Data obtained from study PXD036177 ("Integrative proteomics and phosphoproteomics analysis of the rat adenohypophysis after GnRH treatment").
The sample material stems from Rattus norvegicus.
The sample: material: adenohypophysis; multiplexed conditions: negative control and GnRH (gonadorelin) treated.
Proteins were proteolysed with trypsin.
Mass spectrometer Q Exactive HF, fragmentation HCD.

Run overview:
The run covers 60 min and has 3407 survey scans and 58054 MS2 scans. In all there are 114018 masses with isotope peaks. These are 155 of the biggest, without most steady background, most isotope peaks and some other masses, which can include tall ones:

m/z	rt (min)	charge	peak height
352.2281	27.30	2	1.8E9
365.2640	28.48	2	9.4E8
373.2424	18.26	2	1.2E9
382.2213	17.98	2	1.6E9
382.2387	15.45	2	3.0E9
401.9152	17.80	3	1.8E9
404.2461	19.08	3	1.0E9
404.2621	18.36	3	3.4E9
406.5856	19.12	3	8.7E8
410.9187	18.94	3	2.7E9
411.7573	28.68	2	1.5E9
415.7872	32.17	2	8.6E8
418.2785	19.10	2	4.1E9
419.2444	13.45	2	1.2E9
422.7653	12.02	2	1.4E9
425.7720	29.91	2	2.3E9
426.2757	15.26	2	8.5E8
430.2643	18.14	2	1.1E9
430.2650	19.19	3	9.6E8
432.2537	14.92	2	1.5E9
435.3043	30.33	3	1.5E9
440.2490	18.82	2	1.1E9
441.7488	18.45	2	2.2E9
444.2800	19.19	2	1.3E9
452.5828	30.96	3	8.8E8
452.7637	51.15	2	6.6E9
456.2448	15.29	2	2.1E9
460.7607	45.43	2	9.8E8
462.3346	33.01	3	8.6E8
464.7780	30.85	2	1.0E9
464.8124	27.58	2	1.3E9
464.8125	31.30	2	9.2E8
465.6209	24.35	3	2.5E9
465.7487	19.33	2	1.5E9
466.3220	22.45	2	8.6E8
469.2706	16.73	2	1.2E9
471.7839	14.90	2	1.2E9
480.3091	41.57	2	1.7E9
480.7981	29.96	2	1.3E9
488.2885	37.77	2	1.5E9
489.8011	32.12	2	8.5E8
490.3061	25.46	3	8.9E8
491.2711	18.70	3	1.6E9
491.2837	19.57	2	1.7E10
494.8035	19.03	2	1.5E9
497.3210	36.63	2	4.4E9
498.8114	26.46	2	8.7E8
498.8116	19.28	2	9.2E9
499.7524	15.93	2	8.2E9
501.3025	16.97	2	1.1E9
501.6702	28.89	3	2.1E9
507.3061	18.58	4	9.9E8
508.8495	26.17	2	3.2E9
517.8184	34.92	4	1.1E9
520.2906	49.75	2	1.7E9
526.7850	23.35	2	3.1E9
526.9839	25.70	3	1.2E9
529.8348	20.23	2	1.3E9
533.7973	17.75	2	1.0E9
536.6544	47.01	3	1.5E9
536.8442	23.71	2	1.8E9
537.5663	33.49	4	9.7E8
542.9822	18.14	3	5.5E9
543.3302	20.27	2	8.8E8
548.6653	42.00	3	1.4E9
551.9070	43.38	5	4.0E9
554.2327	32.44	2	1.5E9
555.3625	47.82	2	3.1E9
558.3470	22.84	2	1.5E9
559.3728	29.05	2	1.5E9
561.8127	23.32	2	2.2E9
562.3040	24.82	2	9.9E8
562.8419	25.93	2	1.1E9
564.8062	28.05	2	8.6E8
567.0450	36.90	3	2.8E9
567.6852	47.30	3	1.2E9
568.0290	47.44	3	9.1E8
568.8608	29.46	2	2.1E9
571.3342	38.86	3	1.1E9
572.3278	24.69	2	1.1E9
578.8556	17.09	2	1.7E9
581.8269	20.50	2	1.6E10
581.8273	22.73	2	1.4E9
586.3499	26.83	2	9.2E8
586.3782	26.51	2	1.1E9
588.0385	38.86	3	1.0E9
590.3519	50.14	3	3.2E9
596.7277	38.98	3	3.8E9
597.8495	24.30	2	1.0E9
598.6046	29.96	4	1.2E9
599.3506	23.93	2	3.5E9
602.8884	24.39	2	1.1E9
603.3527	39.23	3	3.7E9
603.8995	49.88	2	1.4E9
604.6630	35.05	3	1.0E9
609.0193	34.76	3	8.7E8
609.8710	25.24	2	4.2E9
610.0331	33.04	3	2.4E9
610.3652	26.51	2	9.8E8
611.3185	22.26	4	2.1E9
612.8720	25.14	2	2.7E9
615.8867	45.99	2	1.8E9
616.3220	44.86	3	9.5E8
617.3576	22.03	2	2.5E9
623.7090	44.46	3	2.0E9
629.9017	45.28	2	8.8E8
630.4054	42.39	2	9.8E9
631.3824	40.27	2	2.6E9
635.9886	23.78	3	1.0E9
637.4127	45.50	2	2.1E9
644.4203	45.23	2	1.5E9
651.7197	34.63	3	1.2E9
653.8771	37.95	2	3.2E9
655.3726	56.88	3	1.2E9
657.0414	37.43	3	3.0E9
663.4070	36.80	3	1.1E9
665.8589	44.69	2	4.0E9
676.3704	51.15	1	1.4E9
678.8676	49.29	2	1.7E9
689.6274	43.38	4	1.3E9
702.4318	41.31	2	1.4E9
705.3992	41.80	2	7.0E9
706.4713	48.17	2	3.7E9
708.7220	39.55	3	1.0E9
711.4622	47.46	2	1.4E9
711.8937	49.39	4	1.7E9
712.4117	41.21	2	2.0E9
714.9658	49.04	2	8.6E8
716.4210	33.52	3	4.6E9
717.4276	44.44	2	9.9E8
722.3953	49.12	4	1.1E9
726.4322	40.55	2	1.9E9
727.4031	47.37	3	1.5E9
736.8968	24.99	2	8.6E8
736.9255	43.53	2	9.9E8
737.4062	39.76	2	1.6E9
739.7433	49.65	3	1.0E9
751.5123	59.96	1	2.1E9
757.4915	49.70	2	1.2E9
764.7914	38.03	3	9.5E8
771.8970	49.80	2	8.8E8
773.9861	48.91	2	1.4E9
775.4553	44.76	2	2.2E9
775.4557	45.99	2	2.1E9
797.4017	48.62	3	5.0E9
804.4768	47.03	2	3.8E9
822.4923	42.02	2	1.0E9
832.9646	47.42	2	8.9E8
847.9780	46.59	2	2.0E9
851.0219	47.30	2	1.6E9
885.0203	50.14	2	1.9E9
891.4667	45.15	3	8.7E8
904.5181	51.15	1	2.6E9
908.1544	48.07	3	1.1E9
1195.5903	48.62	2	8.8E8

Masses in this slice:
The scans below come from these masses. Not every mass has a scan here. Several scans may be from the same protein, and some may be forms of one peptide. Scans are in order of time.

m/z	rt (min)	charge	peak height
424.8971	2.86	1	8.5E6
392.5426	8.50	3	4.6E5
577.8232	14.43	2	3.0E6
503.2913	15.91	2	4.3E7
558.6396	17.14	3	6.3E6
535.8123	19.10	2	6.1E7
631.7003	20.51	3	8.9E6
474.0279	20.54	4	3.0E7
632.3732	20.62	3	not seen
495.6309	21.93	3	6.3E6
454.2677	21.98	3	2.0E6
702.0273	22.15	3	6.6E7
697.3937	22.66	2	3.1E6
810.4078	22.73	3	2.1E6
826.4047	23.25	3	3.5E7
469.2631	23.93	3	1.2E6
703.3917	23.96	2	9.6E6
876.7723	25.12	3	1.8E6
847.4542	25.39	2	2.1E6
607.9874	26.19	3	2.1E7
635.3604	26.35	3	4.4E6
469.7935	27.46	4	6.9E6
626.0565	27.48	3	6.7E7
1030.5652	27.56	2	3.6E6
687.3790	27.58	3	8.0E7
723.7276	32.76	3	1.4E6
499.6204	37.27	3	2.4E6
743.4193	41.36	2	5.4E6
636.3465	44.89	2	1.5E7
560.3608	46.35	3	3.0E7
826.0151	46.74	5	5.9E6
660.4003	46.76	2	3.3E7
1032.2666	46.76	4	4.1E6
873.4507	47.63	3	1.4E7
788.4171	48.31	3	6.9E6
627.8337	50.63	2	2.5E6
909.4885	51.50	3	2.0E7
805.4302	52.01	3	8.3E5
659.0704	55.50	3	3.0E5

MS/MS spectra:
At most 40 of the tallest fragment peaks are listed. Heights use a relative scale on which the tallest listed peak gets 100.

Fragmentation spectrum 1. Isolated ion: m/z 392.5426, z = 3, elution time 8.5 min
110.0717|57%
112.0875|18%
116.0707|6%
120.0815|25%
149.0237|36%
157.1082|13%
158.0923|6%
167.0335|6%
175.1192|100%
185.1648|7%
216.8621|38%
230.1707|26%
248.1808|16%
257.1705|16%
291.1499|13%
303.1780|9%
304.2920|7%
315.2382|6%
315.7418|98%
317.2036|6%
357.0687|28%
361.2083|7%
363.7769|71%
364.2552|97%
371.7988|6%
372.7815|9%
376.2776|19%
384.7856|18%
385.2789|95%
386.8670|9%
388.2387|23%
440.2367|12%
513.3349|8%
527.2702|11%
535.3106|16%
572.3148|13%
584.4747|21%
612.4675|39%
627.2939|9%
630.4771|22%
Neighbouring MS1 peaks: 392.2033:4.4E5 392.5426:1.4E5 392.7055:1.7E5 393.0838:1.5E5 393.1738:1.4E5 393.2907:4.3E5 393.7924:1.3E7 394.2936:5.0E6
Peptide call: (tmt)-SAFNSHQR
Probability correct: 0.99
Annotated peaks:
175.1192: y1
303.1780: y2
440.2367: y3
527.2702: y4
317.2036: b1
388.2387: b2
535.3106: b3
157.1082: y1-18
158.0923: y1-17
386.8670: precursor-17^3+
110.0717: H immonium
112.0875: R-17 immonium
120.0815: F immonium
230.1707: intact tag

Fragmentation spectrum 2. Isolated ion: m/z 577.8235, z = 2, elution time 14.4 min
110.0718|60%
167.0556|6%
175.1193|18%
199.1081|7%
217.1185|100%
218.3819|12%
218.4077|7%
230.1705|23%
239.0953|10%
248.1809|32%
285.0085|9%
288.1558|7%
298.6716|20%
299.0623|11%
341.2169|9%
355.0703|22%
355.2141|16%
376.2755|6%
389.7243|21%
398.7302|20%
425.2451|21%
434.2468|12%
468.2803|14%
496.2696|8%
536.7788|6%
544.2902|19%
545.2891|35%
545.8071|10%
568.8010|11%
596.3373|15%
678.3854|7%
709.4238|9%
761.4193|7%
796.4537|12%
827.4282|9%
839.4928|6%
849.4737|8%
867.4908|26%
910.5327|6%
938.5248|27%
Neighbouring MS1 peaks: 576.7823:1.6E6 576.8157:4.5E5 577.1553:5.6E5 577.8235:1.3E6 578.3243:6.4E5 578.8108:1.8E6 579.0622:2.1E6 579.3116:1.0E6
Peptide call: (tmt)-THQISAAPT
Probability correct: 0.99
Annotated peaks:
217.1185: y2
288.1558: y3
468.2803: b2
596.3373: b3
709.4238: b4
355.2141: b4^2+
796.4537: b5
398.7302: b5^2+
867.4908: b6
434.2468: b6^2+
938.5248: b7
199.1081: y2-18
389.7243: b5-18^2+
849.4737: b6-18
425.2451: b6-18^2+
839.4928: a6
910.5327: a7
110.0718: H immonium
230.1705: intact tag

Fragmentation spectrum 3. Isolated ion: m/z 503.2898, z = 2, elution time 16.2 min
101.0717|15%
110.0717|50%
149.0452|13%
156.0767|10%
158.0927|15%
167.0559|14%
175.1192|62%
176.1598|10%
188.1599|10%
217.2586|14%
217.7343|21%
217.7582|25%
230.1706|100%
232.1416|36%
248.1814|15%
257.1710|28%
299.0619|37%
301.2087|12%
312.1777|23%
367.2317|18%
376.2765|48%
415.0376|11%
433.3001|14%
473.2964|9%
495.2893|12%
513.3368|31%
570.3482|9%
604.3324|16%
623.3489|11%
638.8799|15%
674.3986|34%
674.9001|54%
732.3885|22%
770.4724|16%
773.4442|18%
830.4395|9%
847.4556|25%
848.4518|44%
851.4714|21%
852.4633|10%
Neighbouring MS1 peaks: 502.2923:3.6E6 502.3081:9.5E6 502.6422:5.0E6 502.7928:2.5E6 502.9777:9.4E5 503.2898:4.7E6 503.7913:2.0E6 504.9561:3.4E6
Peptide call: (tmt)-AATMQVR
Probability correct: 0.80
Also possible: something unlisted (0.20)
Annotated peaks:
175.1192: y1
301.2087: b1
473.2964: b3
604.3324: b4
732.3885: b5
158.0927: y1-17
101.0717: Q immonium
230.1706: intact tag

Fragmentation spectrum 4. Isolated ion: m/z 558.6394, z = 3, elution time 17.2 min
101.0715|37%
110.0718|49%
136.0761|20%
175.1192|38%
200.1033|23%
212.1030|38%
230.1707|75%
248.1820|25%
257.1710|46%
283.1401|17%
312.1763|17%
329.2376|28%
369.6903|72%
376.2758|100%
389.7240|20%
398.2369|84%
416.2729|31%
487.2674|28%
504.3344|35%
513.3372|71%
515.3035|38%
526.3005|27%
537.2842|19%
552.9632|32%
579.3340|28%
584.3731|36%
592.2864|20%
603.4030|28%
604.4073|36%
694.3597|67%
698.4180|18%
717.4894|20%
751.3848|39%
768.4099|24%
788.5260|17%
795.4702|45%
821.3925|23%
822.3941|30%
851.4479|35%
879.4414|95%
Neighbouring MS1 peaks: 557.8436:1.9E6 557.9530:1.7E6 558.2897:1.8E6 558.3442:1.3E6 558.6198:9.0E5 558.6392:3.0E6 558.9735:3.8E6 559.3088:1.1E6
Peptide call: (tmt)-SVYDGQPNAHK(tmt)
Probability correct: 0.99
Annotated peaks:
376.2758: y1
513.3372: y2
257.1710: y2^2+
584.3731: y3
698.4180: y4
795.4702: y5
398.2369: y5^2+
416.2729: b2
579.3340: b3
694.3597: b4
751.3848: b5
879.4414: b6
389.7240: y5-17^2+
851.4479: a6
552.9632: precursor-17^3+
212.1030: int PN
283.1401: int GQP
101.0715: Q immonium
110.0718: H immonium
136.0761: Y immonium
230.1707: intact tag

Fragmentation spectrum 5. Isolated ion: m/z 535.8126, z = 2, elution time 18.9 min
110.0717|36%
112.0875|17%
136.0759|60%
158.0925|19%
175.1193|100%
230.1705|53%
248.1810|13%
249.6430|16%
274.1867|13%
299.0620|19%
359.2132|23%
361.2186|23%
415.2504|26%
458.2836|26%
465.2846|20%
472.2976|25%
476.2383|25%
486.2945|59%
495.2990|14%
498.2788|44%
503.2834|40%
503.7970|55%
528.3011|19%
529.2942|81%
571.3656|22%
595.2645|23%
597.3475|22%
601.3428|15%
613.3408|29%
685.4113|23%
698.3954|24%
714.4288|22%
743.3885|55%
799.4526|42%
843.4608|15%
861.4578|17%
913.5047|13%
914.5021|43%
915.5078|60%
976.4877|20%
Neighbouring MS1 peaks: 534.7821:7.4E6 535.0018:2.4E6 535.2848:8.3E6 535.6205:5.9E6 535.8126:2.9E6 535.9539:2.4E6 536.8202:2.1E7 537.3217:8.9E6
Peptide call: (tmt)-IDGPVGQR
Probability correct: 0.90
Annotated peaks:
175.1193: y1
613.3408: y6
458.2836: b2
158.0925: y1-17
112.0875: R-17 immonium
230.1705: intact tag

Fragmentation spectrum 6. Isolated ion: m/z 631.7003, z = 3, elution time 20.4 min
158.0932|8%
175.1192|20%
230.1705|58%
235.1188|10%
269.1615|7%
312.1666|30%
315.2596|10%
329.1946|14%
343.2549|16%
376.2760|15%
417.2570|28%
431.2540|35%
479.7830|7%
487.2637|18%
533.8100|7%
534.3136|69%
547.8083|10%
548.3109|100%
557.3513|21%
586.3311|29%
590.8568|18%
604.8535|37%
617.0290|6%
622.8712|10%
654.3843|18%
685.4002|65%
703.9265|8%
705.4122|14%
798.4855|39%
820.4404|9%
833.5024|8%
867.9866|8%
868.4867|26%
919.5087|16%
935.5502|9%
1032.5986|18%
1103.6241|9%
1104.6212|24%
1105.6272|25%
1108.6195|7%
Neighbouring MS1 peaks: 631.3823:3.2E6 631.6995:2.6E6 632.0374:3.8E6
Peptide call: (tmt)-K(tmt)NC(cam)PHIVVGTPGR
Probability correct: 0.99
Annotated peaks:
175.1192: y1
329.1946: y3
487.2637: y5
586.3311: y6
685.4002: y7
798.4855: y8
935.5502: y9
1032.5986: y10
431.2540: b3^2+
479.7830: b4^2+
548.3109: b5^2+
604.8535: b6^2+
654.3843: b7^2+
703.9265: b8^2+
158.0932: y1-17
312.1666: y3-17
833.5024: a3
235.1188: int PH
230.1705: intact tag
Likely interfering peptide: (tmt)-IVDQNSK(tmt) [z=2] - y1 376.2760, b3 557.3513, y4 705.4122, y5 820.4404, y6 919.5087

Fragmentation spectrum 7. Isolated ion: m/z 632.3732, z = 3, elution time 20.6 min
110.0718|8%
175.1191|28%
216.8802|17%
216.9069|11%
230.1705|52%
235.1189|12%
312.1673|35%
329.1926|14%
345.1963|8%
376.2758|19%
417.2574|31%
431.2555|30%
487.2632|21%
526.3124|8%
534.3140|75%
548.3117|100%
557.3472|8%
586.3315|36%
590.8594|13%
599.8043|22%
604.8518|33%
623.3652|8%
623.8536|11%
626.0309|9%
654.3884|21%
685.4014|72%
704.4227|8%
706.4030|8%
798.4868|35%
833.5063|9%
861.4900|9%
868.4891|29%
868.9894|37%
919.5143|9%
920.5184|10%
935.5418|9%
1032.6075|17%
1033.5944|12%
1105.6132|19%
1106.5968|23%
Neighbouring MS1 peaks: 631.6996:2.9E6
Peptide call: (tmt)-K(tmt)NC(cam)PHIVVGTPGR via the M+2 peak
Probability correct: 0.99
Annotated peaks:
175.1191: y1
329.1926: y3
487.2632: y5
586.3315: y6
685.4014: y7
798.4868: y8
935.5418: y9
1032.6075: y10
431.2555: b3^2+
548.3117: b5^2+
604.8518: b6^2+
654.3884: b7^2+
312.1673: y3-17
833.5063: a3
626.0309: precursor-17^3+
235.1189: int PH
110.0718: H immonium
230.1705: intact tag

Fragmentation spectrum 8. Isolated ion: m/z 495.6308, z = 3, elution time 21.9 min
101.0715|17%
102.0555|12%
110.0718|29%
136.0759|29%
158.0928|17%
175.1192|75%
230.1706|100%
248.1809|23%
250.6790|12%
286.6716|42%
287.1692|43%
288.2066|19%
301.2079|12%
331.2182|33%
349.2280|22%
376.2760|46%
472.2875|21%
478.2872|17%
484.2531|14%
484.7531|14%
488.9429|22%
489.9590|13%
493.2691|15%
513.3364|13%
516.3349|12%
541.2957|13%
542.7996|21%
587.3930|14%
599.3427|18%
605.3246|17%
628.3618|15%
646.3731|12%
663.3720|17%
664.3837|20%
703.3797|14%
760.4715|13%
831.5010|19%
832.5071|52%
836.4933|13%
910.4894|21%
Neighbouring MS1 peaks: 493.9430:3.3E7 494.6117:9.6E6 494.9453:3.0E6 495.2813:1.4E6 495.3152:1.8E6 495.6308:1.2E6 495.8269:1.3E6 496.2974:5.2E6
Peptide call: (tmt)-RPSEAQSVILR
Probability correct: 0.99
Annotated peaks:
175.1192: y1
288.2066: y2
250.6790: y4^2+
587.3930: y5
493.2691: b7^2+
542.7996: b8^2+
599.3427: b9^2+
158.0928: y1-17
349.2280: y6-18^2+
541.2957: y10-18^2+
484.2531: b7-18^2+
484.7531: b7-17^2+
489.9590: precursor-17^3+
101.0715: Q immonium
102.0555: E immonium
230.1706: intact tag

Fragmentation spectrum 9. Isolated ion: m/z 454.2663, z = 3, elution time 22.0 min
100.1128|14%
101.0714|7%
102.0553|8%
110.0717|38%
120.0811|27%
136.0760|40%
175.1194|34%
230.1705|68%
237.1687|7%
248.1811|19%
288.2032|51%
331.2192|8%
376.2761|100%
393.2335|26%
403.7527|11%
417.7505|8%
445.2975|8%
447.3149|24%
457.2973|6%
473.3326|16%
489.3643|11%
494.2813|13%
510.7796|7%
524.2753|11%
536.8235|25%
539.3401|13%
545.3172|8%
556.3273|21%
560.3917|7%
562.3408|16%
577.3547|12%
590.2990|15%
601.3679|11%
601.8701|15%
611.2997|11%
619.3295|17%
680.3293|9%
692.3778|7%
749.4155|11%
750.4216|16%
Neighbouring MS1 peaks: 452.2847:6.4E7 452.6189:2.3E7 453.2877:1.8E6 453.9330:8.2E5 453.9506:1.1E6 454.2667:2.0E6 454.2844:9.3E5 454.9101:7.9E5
Peptide call: (tmt)-TPQIDSNK(tmt)
Probability correct: 0.99
Annotated peaks:
376.2761: y1
577.3547: y3
692.3778: y4
331.2192: b1
556.3273: b3
101.0714: Q immonium
230.1705: intact tag

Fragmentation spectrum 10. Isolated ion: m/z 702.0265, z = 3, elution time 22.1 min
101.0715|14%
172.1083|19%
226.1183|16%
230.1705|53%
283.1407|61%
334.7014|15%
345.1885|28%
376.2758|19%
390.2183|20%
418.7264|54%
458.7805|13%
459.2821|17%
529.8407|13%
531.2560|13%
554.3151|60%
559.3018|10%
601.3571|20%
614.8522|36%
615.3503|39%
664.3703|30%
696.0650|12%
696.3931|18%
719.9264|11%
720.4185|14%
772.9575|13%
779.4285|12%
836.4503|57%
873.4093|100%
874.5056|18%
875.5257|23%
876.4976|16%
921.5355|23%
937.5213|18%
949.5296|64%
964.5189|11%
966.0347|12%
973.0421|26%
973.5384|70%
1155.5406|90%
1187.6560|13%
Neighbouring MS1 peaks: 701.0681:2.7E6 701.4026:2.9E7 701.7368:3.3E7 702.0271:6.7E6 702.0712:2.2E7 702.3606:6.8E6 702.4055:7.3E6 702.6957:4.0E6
Peptide call: (tmt)-GPP(ox)GPQGLPGQP(ox)GTAGEP(ox)GR
Probability correct: 0.35
Also possible: something unlisted (0.65)
Annotated peaks:
345.1885: y3
531.2560: y5
873.4093: y9
1155.5406: y12
554.3151: b4
779.4285: b6
836.4503: b7
949.5296: b8
921.5355: a8
283.1407: int GPQ
101.0715: Q immonium
230.1705: intact tag

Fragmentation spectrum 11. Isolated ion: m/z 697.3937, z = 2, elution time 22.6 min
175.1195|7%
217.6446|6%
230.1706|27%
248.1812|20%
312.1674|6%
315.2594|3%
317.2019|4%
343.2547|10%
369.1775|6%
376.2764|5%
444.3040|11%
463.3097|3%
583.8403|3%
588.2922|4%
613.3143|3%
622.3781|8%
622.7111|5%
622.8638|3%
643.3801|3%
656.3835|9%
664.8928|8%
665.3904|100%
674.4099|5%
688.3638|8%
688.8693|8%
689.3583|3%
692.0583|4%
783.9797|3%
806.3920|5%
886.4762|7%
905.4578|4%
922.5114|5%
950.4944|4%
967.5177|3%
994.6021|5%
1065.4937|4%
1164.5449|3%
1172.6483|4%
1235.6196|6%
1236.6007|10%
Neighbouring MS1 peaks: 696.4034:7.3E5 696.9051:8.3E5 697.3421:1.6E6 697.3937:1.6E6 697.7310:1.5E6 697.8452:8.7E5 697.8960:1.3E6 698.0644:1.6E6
Peptide call: (tmt)-LTPDM(ox)QSK(tmt)
Probability correct: 0.99
Annotated peaks:
376.2764: y1
463.3097: y2
343.2547: b1
444.3040: b2
656.3835: b4
674.4099: y4-64
315.2594: a1
665.3904: precursor-64^2+
230.1706: intact tag
Likely interfering peptide: (tmt)-SLSC(cam)EVC(cam)PGR [z=2] - y1 175.1195, y5 588.2922, b5 806.3920, b6 905.4578, b7 1065.4937

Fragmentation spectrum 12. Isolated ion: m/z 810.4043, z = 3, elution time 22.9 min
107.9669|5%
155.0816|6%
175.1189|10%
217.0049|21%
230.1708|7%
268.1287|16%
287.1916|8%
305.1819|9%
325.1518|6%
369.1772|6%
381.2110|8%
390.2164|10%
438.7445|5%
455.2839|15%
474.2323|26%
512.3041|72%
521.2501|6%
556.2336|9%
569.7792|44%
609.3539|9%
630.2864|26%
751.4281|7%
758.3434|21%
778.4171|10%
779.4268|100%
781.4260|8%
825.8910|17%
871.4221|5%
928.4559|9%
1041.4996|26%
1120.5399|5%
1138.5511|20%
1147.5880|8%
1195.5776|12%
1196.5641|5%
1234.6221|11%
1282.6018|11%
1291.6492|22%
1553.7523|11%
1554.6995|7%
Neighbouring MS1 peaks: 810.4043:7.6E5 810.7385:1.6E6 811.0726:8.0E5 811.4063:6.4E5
Peptide call: (tmt)-GPAGPP(ox)GPP(ox)GTSGPPGLQGMPGER
Probability correct: 0.40
Also possible: something unlisted (0.60)
Annotated peaks:
175.1189: y1
1041.4996: y10
1138.5511: y11
569.7792: y11^2+
1195.5776: y12
1282.6018: y13
1553.7523: y16
825.8910: y17^2+
287.1916: b1
455.2839: b3
512.3041: b4
609.3539: b5
779.4268: b7
1147.5880: b11
1234.6221: b12
1291.6492: b13
1120.5399: y11-18
751.4281: a7
155.0816: int GP
268.1287: int GPP(ox)
325.1518: int GPP(ox)G
369.1772: int PP(ox)GT
230.1708: intact tag

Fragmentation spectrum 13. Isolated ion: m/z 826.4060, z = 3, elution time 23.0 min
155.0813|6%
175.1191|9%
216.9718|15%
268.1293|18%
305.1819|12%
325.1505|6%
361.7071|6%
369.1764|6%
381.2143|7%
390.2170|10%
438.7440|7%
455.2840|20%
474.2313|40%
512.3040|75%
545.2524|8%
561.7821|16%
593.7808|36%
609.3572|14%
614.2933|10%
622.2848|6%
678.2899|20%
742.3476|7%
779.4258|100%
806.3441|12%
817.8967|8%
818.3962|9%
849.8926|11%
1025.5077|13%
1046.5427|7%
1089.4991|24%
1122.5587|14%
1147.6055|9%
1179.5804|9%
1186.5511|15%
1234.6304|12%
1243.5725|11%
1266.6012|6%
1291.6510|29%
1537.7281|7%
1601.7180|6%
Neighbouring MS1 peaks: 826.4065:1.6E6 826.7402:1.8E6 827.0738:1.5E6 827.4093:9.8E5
Peptide call: (tmt)-GPAGPP(ox)GPP(ox)GTSGPP(ox)GLQGM(ox)P(ox)GER
Probability correct: 0.75
Also possible: something unlisted (0.25)
Annotated peaks:
175.1191: y1
474.2313: y4
678.2899: y6
806.3441: y7
1089.4991: y10
545.2524: y10^2+
1186.5511: y11
593.7808: y11^2+
1243.5725: y12
622.2848: y12^2+
1601.7180: y16
849.8926: y17^2+
455.2840: b3
512.3040: b4
609.3572: b5
779.4258: b7
1046.5427: b10
1147.6055: b11
1234.6304: b12
1291.6510: b13
614.2933: y6-64
742.3476: y7-64
1025.5077: y10-64
1122.5587: y11-64
561.7821: y11-64^2+
1179.5804: y12-64
1266.6012: y13-64
1537.7281: y16-64
817.8967: y17-64^2+
155.0813: int GP
268.1293: int GPP(ox)
325.1505: int GPP(ox)G
369.1764: int PP(ox)GT
381.2143: int PP(ox)GL
818.3962: y17-64^2+ M+1

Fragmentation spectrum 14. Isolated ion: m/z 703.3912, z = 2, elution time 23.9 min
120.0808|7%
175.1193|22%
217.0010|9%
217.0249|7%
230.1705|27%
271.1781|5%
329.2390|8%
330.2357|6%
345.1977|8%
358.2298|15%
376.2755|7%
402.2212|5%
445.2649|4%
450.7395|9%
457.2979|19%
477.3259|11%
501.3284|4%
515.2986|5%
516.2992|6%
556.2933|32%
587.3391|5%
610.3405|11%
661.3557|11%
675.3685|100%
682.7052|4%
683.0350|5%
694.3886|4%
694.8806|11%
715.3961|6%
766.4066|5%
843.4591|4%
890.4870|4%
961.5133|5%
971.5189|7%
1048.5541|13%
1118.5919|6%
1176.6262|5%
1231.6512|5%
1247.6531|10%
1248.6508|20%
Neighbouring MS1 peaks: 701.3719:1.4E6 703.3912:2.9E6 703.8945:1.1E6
Peptide call: (tmt)-QSAAQQGAFLR
Probability correct: 0.99
Annotated peaks:
175.1193: y1
890.4870: y8
961.5133: y9
1048.5541: y10
358.2298: b1
445.2649: b2
516.2992: b3
587.3391: b4
715.3961: b5
843.4591: b6
971.5189: b8
1118.5919: b9
1231.6512: b10
271.1781: y2-17
330.2357: a1
694.3886: precursor-18^2+
694.8806: precursor-17^2+
120.0808: F immonium
230.1705: intact tag

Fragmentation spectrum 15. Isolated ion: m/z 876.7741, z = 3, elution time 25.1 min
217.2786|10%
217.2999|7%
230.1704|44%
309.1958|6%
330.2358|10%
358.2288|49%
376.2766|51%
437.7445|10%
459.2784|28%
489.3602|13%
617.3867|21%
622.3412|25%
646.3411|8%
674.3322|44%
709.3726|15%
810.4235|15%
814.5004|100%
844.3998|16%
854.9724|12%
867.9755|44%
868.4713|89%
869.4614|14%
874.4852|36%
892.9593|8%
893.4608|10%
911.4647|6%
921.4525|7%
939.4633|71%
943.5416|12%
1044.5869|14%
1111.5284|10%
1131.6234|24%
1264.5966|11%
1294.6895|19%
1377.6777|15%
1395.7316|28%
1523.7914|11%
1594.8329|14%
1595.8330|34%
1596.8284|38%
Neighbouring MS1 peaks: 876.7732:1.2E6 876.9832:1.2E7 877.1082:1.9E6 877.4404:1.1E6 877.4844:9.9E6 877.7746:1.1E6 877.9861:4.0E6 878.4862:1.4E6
Peptide call: (tmt)-GSDGQP(ox)GPP(ox)GPP(ox)GTAGFP(ox)GSP(ox)GAK(tmt)
Probability correct: 0.35
Also possible: something unlisted (0.65)
Annotated peaks:
376.2766: y1
617.3867: y4
309.1958: y4^2+
874.4852: y7
437.7445: y7^2+
892.9593: y17^2+
921.4525: y18^2+
674.3322: b5
844.3998: b7
1111.5284: b10
646.3411: a5
230.1704: intact tag
893.4608: y17^2+ M+1

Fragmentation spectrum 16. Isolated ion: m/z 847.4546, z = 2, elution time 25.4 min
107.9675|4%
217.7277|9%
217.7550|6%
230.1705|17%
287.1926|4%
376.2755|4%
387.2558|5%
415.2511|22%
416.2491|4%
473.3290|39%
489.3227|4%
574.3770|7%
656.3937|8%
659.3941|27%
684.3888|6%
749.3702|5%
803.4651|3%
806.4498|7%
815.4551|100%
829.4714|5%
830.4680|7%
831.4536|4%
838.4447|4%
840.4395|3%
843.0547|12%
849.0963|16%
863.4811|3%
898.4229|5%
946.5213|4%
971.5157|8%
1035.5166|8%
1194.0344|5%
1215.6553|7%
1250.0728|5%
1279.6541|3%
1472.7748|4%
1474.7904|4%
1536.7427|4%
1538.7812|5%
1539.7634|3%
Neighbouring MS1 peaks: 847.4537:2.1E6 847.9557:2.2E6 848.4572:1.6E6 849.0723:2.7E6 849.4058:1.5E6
Peptide call: (tmt)-GQP(ox)GVM(ox)GFP(ox)GP(ox)K(tmt)
Probability correct: 0.70
Also possible: something unlisted (0.30)
Annotated peaks:
376.2755: y1
489.3227: y2
659.3941: y4
863.4811: y6
1279.6541: y10
287.1926: b1
415.2511: b2
684.3888: b5
1035.5166: b8
946.5213: y7-64
1215.6553: y10-64
971.5157: b8-64
387.2558: a2
656.3937: a5
815.4551: precursor-64^2+
838.4447: precursor-18^2+
230.1705: intact tag

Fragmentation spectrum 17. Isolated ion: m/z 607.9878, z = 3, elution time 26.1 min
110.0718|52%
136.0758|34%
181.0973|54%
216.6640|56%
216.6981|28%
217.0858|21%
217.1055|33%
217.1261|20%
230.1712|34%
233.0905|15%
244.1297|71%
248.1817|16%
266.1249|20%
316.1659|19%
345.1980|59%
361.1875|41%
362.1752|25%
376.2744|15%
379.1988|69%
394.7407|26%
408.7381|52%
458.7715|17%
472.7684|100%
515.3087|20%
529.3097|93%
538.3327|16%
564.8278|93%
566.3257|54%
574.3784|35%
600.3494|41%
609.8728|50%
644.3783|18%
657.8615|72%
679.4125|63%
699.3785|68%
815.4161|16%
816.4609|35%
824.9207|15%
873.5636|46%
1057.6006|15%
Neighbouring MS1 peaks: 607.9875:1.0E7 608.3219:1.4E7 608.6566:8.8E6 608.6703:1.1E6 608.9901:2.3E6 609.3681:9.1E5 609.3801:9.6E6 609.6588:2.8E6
Peptide call: unknown

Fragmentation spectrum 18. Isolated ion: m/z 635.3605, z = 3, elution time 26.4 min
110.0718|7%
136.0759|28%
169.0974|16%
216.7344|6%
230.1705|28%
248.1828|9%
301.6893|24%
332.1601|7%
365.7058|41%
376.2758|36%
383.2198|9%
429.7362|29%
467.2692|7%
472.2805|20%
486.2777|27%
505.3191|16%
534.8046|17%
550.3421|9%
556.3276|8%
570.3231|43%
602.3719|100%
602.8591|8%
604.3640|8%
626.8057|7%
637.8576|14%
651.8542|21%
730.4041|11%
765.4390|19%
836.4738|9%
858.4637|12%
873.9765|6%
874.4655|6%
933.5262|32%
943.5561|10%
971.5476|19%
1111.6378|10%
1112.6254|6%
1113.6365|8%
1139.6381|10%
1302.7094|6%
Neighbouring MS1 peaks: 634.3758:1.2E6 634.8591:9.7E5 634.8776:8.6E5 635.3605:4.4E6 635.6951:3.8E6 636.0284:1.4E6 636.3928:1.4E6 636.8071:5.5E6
Peptide call: (tmt)-RTQDQLPAYPEK(tmt)
Probability correct: 0.99
Annotated peaks:
376.2758: y1
505.3191: y2
602.3719: y3
301.6893: y3^2+
765.4390: y4
383.2198: y4^2+
836.4738: y5
933.5262: y6
467.2692: y6^2+
730.4041: b4
365.7058: b4^2+
858.4637: b5
429.7362: b5^2+
971.5476: b6
486.2777: b6^2+
534.8046: b7^2+
1139.6381: b8
570.3231: b8^2+
1302.7094: b9
651.8542: b9^2+
943.5561: a6
1111.6378: a8
169.0974: int PA
332.1601: int PAY
136.0759: Y immonium
230.1705: intact tag

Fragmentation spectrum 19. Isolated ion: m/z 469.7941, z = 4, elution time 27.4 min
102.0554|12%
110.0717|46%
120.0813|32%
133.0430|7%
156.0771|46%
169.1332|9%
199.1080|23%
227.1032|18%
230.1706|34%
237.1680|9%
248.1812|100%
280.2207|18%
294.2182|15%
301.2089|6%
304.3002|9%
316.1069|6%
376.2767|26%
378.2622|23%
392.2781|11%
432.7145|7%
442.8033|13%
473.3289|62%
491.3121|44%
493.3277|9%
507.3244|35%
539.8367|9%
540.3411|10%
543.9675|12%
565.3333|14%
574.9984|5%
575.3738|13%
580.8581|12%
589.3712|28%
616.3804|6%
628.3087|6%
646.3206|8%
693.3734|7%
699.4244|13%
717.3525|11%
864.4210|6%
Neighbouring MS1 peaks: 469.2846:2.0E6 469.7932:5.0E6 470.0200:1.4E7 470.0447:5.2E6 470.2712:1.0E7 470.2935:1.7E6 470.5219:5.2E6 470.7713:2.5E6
Peptide call: (tmt)-APK(tmt)PEPVPEPK(tmt)
Probability correct: 0.99
Annotated peaks:
376.2767: y1
473.3289: y2
237.1680: y2^2+
699.4244: y4
301.2089: b1
378.2622: b3^2+
491.3121: b5^2+
539.8367: b6^2+
589.3712: b7^2+
580.8581: b7-17^2+
102.0554: E immonium
230.1706: intact tag
540.3411: b6^2+ M+1

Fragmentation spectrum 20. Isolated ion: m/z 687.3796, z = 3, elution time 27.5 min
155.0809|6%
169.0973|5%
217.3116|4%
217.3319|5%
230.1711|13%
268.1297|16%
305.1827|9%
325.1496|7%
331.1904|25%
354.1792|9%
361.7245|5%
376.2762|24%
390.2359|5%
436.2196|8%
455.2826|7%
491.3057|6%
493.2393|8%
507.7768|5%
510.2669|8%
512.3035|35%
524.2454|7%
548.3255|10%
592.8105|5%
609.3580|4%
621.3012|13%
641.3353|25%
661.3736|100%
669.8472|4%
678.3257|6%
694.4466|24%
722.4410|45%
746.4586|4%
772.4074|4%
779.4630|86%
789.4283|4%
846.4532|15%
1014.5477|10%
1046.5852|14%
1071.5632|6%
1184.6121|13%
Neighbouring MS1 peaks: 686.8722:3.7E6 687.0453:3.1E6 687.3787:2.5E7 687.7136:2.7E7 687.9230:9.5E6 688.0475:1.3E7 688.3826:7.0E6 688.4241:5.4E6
Peptide call: (tmt)-GPAGPIGPP(ox)GPAGQP(ox)GDK(tmt)
Probability correct: 0.90
Annotated peaks:
376.2762: y1
491.3057: y2
548.3255: y3
661.3736: y4
331.1904: y4^2+
789.4283: y5
846.4532: y6
1014.5477: y8
507.7768: y8^2+
1071.5632: y9
1184.6121: y10
592.8105: y10^2+
641.3353: y11^2+
669.8472: y12^2+
455.2826: b3
512.3035: b4
609.3580: b5
722.4410: b6
779.4630: b7
1046.5852: b10
772.4074: y5-17
694.4466: a6
155.0809: int GP
169.0973: int PA
268.1297: int GPP(ox)
325.1496: int GPP(ox)G
354.1792: int PAGQ
436.2196: int PP(ox)GPA
493.2393: int PP(ox)GPAG
524.2454: int P(ox)GPAGQ
230.1711: intact tag

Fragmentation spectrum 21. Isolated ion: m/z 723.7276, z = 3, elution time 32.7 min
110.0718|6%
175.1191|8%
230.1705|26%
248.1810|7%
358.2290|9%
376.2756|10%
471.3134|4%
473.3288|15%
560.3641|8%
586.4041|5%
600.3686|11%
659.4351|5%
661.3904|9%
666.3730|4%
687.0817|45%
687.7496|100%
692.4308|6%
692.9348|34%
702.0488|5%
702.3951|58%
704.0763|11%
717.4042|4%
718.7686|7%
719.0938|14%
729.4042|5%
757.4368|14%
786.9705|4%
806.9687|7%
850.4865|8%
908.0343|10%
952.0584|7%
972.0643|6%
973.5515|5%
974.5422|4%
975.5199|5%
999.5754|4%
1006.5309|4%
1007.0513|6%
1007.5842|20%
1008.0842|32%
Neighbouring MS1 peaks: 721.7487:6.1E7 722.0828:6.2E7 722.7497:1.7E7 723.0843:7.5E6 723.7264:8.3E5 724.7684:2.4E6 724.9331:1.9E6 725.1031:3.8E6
Peptide call: (tmt)-EQM(ox)VDSSK(tmt)PELLYR
Probability correct: 0.60
Also possible: something unlisted (0.40)
Annotated peaks:
175.1191: y1
661.3904: y9^2+
702.3951: precursor-64^3+
230.1705: intact tag

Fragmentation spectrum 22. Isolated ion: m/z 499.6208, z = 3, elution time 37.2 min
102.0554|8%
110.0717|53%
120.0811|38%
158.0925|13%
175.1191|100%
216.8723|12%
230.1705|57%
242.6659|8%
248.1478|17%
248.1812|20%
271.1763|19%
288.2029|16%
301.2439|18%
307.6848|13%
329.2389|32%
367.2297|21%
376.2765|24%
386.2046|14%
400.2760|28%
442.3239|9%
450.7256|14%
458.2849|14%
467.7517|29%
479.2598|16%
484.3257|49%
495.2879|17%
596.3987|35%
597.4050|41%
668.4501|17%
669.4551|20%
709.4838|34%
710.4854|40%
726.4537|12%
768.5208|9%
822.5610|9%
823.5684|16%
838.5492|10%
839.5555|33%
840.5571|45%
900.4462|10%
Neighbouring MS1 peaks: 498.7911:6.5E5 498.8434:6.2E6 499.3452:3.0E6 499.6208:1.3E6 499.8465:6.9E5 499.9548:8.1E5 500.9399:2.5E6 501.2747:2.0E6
Peptide call: (tmt)-HQFEELPVLR
Probability correct: 0.99
Annotated peaks:
175.1191: y1
288.2029: y2
484.3257: y4
242.6659: y4^2+
597.4050: y5
726.4537: y6
367.2297: b1
495.2879: b2
248.1478: b2^2+
386.2046: b4^2+
900.4462: b5
450.7256: b5^2+
158.0925: y1-17
271.1763: y2-17
102.0554: E immonium
110.0717: H immonium
120.0811: F immonium
230.1705: intact tag

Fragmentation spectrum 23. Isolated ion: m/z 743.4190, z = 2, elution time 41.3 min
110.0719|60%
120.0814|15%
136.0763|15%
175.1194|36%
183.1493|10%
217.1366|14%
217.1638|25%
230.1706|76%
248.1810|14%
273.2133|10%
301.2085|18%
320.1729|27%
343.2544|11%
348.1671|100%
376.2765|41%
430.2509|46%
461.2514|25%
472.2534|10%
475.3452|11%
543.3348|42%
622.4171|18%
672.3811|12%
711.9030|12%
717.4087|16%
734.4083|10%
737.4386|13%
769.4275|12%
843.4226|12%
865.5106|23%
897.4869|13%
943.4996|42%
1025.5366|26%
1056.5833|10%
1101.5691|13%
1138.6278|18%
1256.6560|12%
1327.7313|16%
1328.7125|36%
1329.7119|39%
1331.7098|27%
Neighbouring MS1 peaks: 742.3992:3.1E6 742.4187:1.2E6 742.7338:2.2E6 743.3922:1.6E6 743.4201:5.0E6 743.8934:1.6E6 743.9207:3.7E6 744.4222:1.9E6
Peptide call: (tmt)-AEIPEQFGPIR
Probability correct: 0.99
Annotated peaks:
175.1194: y1
717.4087: y6
943.4996: y8
472.2534: y8^2+
1056.5833: y9
301.2085: b1
430.2509: b2
543.3348: b3
769.4275: b5
897.4869: b6
1101.5691: b8
273.2133: a1
734.4083: precursor-18^2+
120.0814: F immonium
230.1706: intact tag

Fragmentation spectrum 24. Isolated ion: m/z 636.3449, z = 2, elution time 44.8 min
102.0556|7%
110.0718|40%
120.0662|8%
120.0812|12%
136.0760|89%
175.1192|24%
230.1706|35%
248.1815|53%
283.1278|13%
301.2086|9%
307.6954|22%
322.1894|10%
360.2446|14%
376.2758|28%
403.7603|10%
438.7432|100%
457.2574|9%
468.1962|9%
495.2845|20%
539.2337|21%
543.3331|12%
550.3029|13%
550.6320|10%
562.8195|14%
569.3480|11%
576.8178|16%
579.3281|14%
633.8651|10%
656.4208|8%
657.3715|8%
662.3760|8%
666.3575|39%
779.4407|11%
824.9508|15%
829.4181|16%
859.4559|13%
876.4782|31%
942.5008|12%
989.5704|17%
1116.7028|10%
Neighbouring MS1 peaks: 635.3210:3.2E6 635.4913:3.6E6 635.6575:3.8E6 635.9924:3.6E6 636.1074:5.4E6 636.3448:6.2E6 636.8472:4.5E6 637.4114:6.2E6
Peptide call: (tmt)-RIDFDLYT
Probability correct: 0.80
Also possible: something unlisted (0.20)
Annotated peaks:
120.0662: y1
283.1278: y2
876.4782: b5
438.7432: b5^2+
989.5704: b6
495.2845: b6^2+
576.8178: b7^2+
102.0556: y1-18
859.4559: b5-17
120.0812: F immonium
136.0760: Y immonium
230.1706: intact tag

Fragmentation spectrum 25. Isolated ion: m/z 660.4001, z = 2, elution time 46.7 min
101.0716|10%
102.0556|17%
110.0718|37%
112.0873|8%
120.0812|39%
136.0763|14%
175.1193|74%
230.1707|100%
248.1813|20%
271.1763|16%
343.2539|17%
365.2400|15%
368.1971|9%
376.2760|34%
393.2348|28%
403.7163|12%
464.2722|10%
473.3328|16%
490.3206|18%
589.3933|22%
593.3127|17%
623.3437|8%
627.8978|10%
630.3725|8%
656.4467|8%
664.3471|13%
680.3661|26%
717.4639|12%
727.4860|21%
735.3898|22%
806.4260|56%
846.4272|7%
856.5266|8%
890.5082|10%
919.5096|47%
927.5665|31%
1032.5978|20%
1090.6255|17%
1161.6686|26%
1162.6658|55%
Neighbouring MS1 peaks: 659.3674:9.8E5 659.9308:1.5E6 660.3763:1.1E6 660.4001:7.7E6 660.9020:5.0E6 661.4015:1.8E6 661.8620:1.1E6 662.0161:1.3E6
Peptide call: (tmt)-YAEAAALLIR
Probability correct: 0.99
Annotated peaks:
175.1193: y1
656.4467: y6
727.4860: y7
856.5266: y8
927.5665: y9
393.2348: b1
464.2722: b2
593.3127: b3
664.3471: b4
735.3898: b5
806.4260: b6
919.5096: b7
1032.5978: b8
271.1763: y2-17
365.2400: a1
102.0556: E immonium
112.0873: R-17 immonium
136.0763: Y immonium
230.1707: intact tag

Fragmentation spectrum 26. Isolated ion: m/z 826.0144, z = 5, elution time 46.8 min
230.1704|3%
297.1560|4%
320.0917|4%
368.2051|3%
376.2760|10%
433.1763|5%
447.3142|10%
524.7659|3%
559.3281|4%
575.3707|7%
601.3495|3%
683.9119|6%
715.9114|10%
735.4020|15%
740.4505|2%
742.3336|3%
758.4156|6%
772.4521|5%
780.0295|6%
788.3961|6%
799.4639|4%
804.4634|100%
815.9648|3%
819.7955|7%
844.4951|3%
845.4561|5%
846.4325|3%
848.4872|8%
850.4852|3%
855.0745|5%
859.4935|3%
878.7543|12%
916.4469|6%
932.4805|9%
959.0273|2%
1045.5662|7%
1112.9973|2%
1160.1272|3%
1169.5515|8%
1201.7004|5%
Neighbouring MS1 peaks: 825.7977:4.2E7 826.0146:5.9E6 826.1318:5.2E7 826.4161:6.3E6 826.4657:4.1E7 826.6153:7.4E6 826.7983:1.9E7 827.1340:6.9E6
Peptide call: (tmt)-AIVDC(cam)GFEHPSEVQHEC(cam)IPQAILGM(ox)DVLC(cam)QAK(tmt)
Probability correct: 0.90
Annotated peaks:
376.2760: y1
447.3142: y2
575.3707: y3
735.4020: y4
368.2051: y4^2+
848.4872: y5
1112.9973: b17^2+
742.3336: b17^3+
1169.5515: b18^2+
780.0295: b18^3+
855.0745: b20^3+
878.7543: b21^3+
916.4469: b22^3+
1045.5662: y7-17
297.1560: int PQA
320.0917: int GM(ox)D
433.1763: int LGM(ox)D
230.1704: intact tag

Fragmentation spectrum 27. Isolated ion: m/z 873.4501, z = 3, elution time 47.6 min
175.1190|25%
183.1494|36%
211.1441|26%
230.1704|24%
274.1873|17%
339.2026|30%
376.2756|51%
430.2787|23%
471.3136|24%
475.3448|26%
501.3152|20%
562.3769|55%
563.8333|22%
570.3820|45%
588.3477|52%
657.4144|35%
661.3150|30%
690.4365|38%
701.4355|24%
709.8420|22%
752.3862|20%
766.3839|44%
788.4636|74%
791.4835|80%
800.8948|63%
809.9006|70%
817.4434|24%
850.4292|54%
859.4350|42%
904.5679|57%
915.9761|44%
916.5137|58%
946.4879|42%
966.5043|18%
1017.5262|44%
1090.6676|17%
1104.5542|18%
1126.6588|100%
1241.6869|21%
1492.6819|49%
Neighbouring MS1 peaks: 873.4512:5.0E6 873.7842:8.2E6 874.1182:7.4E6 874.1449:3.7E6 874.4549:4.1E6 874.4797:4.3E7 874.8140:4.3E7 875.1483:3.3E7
Peptide call: (tmt)-LQVSC(cam)EASSDADPLQSLSAGVVR
Probability correct: 0.99
Annotated peaks:
175.1190: y1
274.1873: y2
430.2787: y4
501.3152: y5
588.3477: y6
701.4355: y7
788.4636: y8
916.5137: y9
1126.6588: y11
563.8333: y11^2+
1241.6869: y12
471.3136: b2
570.3820: b3
657.4144: b4
817.4434: b5
946.4879: b6
1017.5262: b7
1104.5542: b8
1492.6819: b12
183.1494: int PL-28
211.1441: int PL
339.2026: int PLQ
230.1704: intact tag

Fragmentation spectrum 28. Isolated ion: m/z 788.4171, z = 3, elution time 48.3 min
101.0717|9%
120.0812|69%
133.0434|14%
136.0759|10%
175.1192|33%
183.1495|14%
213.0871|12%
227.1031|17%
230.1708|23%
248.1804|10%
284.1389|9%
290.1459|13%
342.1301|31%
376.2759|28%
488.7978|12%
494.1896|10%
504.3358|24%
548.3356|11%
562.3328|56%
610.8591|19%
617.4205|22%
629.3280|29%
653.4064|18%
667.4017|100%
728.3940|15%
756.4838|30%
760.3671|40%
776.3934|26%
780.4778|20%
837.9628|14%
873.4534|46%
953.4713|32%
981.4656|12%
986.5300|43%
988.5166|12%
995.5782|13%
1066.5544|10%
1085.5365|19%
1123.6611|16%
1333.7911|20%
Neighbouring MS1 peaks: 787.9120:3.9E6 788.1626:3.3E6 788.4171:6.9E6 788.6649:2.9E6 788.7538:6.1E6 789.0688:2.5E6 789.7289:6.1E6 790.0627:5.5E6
Peptide call: (tmt)-ASDEQIPDPWSQYLQK(tmt)
Probability correct: 0.99
Annotated peaks:
376.2759: y1
504.3358: y2
617.4205: y3
780.4778: y4
995.5782: y6
988.5166: y14^2+
760.3671: b5
873.4534: b6
1085.5365: b8
953.4713: b7-17
101.0717: Q immonium
136.0759: Y immonium
230.1708: intact tag

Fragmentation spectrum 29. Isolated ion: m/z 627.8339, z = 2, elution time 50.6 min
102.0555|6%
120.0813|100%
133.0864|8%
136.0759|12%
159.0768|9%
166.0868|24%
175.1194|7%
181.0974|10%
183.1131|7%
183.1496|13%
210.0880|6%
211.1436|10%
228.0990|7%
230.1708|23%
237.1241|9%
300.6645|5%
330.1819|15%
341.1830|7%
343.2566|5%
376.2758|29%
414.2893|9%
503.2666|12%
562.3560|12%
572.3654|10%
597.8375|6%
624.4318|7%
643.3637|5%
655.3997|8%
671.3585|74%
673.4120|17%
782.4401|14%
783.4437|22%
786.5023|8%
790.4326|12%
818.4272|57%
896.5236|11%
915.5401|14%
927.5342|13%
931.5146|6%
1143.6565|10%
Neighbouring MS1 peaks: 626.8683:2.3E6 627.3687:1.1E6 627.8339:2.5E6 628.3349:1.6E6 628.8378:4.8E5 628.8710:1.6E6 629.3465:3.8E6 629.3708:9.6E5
Peptide call: (tmt)-EGSPAFLSAF
Probability correct: 0.99
Annotated peaks:
166.0868: y1
237.1241: y2
503.2666: b3
671.3585: b5
818.4272: b6
931.5146: b7
643.3637: a5
790.4326: a6
159.0768: int SA
102.0555: E immonium
120.0813: F immonium
230.1708: intact tag

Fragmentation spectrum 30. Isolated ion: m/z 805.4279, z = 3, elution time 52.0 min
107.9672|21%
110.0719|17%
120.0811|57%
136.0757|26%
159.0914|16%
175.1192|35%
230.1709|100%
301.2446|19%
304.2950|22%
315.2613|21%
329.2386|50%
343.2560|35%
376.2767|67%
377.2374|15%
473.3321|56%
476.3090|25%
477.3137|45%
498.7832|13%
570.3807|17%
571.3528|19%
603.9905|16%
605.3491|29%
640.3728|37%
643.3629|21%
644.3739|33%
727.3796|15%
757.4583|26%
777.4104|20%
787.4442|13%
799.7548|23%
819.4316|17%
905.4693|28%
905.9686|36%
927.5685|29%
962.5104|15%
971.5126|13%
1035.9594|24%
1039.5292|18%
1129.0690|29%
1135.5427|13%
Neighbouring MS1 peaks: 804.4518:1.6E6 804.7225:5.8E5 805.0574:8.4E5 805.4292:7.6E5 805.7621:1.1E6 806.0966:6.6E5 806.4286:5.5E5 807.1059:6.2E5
Peptide call: (tmt)-FLDGDELTLADC(cam)NLLPK(tmt) and a sodium ion in place of a proton (+21.982 Da), position not fixed by the fragments
Probability correct: 0.25
Also possible: something unlisted (0.75)
Annotated peaks:
376.2767: y1
473.3321: y2
819.4316: y12^2+
905.4693: y14^2+
377.2374: b1
605.3491: b3
777.4104: b5
799.7548: precursor-17^3+
120.0811: F immonium
230.1709: intact tag
905.9686: y14^2+ M+1

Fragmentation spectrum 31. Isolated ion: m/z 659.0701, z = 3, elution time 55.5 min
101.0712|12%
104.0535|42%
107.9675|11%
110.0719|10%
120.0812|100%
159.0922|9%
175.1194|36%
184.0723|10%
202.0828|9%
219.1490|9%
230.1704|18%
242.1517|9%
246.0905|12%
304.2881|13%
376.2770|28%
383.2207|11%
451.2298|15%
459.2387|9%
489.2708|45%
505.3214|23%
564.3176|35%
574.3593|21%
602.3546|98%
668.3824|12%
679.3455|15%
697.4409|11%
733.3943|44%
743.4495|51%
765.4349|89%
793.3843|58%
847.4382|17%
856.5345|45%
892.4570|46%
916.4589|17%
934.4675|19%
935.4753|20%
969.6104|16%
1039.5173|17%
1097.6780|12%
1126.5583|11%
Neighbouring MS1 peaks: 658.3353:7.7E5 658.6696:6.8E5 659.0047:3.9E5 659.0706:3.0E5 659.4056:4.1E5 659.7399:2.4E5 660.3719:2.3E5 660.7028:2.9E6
Peptide call: (tmt)-SVVLDLLQIPYEK(tmt)
Probability correct: 0.99
Annotated peaks:
376.2770: y1
505.3214: y2
668.3824: y3
765.4349: y4
383.2207: y4^2+
743.4495: b5
856.5345: b6
969.6104: b7
1097.6780: b8
101.0712: Q immonium
230.1704: intact tag

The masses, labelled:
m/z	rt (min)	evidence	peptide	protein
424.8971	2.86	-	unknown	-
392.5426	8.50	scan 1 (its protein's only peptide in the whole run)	(tmt)-SAFNSHQR	Rbak (rests on one peptide)
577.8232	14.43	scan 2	(tmt)-THQISAAPT	Scp2
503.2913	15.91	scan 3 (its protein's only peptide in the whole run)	(tmt)-AATMQVR (uncertain)	Eppk1, if the peptide is right (rests on one peptide)
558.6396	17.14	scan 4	(tmt)-SVYDGQPNAHK(tmt)	Exoc6
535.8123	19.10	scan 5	(tmt)-IDGPVGQR	Ltbp1
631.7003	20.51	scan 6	(tmt)-K(tmt)NC(cam)PHIVVGTPGR	Ddx39b
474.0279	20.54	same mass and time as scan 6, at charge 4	(tmt)-K(tmt)NC(cam)PHIVVGTPGR	Ddx39b
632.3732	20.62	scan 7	(tmt)-K(tmt)NC(cam)PHIVVGTPGR via the M+2 peak	Ddx39b
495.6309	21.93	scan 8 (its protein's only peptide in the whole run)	(tmt)-RPSEAQSVILR	Dennd6a (rests on one peptide)
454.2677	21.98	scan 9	(tmt)-TPQIDSNK(tmt)	Itpr2
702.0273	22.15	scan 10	(tmt)-GPP(ox)GPQGLPGQP(ox)GTAGEP(ox)GR (only a guess)	Col3a1, if the peptide is right
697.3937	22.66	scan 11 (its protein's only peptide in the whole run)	(tmt)-LTPDM(ox)QSK(tmt)	Lman2l (rests on one peptide)
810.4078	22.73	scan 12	(tmt)-GPAGPP(ox)GPP(ox)GTSGPPGLQGMPGER (only a guess)	Col3a1, if the peptide is right
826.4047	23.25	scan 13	(tmt)-GPAGPP(ox)GPP(ox)GTSGPP(ox)GLQGM(ox)P(ox)GER (uncertain)	Col3a1, if the peptide is right
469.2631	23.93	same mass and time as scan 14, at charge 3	(tmt)-QSAAQQGAFLR	Trappc8
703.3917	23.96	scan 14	(tmt)-QSAAQQGAFLR	Trappc8
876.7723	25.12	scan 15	(tmt)-GSDGQP(ox)GPP(ox)GPP(ox)GTAGFP(ox)GSP(ox)GAK(tmt) (only a guess)	Col3a1, if the peptide is right
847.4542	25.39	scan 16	(tmt)-GQP(ox)GVM(ox)GFP(ox)GP(ox)K(tmt) (uncertain)	Col3a1 (or a close relative), if the peptide is right
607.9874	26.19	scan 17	unknown	-
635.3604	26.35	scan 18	(tmt)-RTQDQLPAYPEK(tmt)	Trappc8
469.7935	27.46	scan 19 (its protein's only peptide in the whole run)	(tmt)-APK(tmt)PEPVPEPK(tmt)	Srrm1 (rests on one peptide)
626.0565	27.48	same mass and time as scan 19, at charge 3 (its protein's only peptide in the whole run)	(tmt)-APK(tmt)PEPVPEPK(tmt)	Srrm1 (rests on one peptide)
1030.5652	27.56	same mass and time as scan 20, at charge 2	(tmt)-GPAGPIGPP(ox)GPAGQP(ox)GDK(tmt)	Col3a1
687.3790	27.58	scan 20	(tmt)-GPAGPIGPP(ox)GPAGQP(ox)GDK(tmt)	Col3a1
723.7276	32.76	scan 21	(tmt)-EQM(ox)VDSSK(tmt)PELLYR (uncertain)	Mgat1, if the peptide is right
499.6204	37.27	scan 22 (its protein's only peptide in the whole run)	(tmt)-HQFEELPVLR	Nsd1 (rests on one peptide)
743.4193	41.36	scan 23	(tmt)-AEIPEQFGPIR	Eml1
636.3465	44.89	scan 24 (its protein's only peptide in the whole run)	(tmt)-RIDFDLYT (uncertain)	Cd2bp2, if the peptide is right (rests on one peptide)
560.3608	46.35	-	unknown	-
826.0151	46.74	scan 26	(tmt)-AIVDC(cam)GFEHPSEVQHEC(cam)IPQAILGM(ox)DVLC(cam)QAK(tmt)	Ddx39b (or a close relative)
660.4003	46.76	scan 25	(tmt)-YAEAAALLIR	Trappc8
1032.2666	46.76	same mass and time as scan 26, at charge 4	(tmt)-AIVDC(cam)GFEHPSEVQHEC(cam)IPQAILGM(ox)DVLC(cam)QAK(tmt)	Ddx39b (or a close relative)
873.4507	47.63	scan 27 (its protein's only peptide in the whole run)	(tmt)-LQVSC(cam)EASSDADPLQSLSAGVVR	Gon7 (rests on one peptide)
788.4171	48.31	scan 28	(tmt)-ASDEQIPDPWSQYLQK(tmt)	Trappc8
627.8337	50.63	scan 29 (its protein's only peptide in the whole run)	(tmt)-EGSPAFLSAF	Chpf2 (rests on one peptide)
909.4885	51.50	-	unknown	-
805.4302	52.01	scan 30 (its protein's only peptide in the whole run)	(tmt)-FLDGDELTLADC(cam)NLLPK(tmt) with a sodium ion in place of a proton (+21.982 Da); the site is not settled (only a guess)	Clic5 (or a close relative), if the peptide is right (rests on one peptide)
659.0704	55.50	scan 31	(tmt)-SVVLDLLQIPYEK(tmt)	Itpr2

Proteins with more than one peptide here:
- Scans 6, 7 and 26: 2 peptides of Spliceosome RNA helicase Ddx39b (Ddx39b, Q63413). These scans cover residues 59-90 and 163-175 of its 428 residues. 1 of the peptides could also come from a close relative.
- Scans 9 and 31: 2 peptides of Inositol 1,4,5-trisphosphate-gated calcium channel ITPR2 (Itpr2, P29995). These scans cover residues 1168-1175 and 1214-1226 of its 2701 residues.
- Scans 14, 18, 25 and 28: 4 peptides of Trafficking protein particle complex subunit 8 (Trappc8, F1M9W9). These scans cover residues 236-251, 519-528, 641-651 and 1214-1225 of its 1440 residues.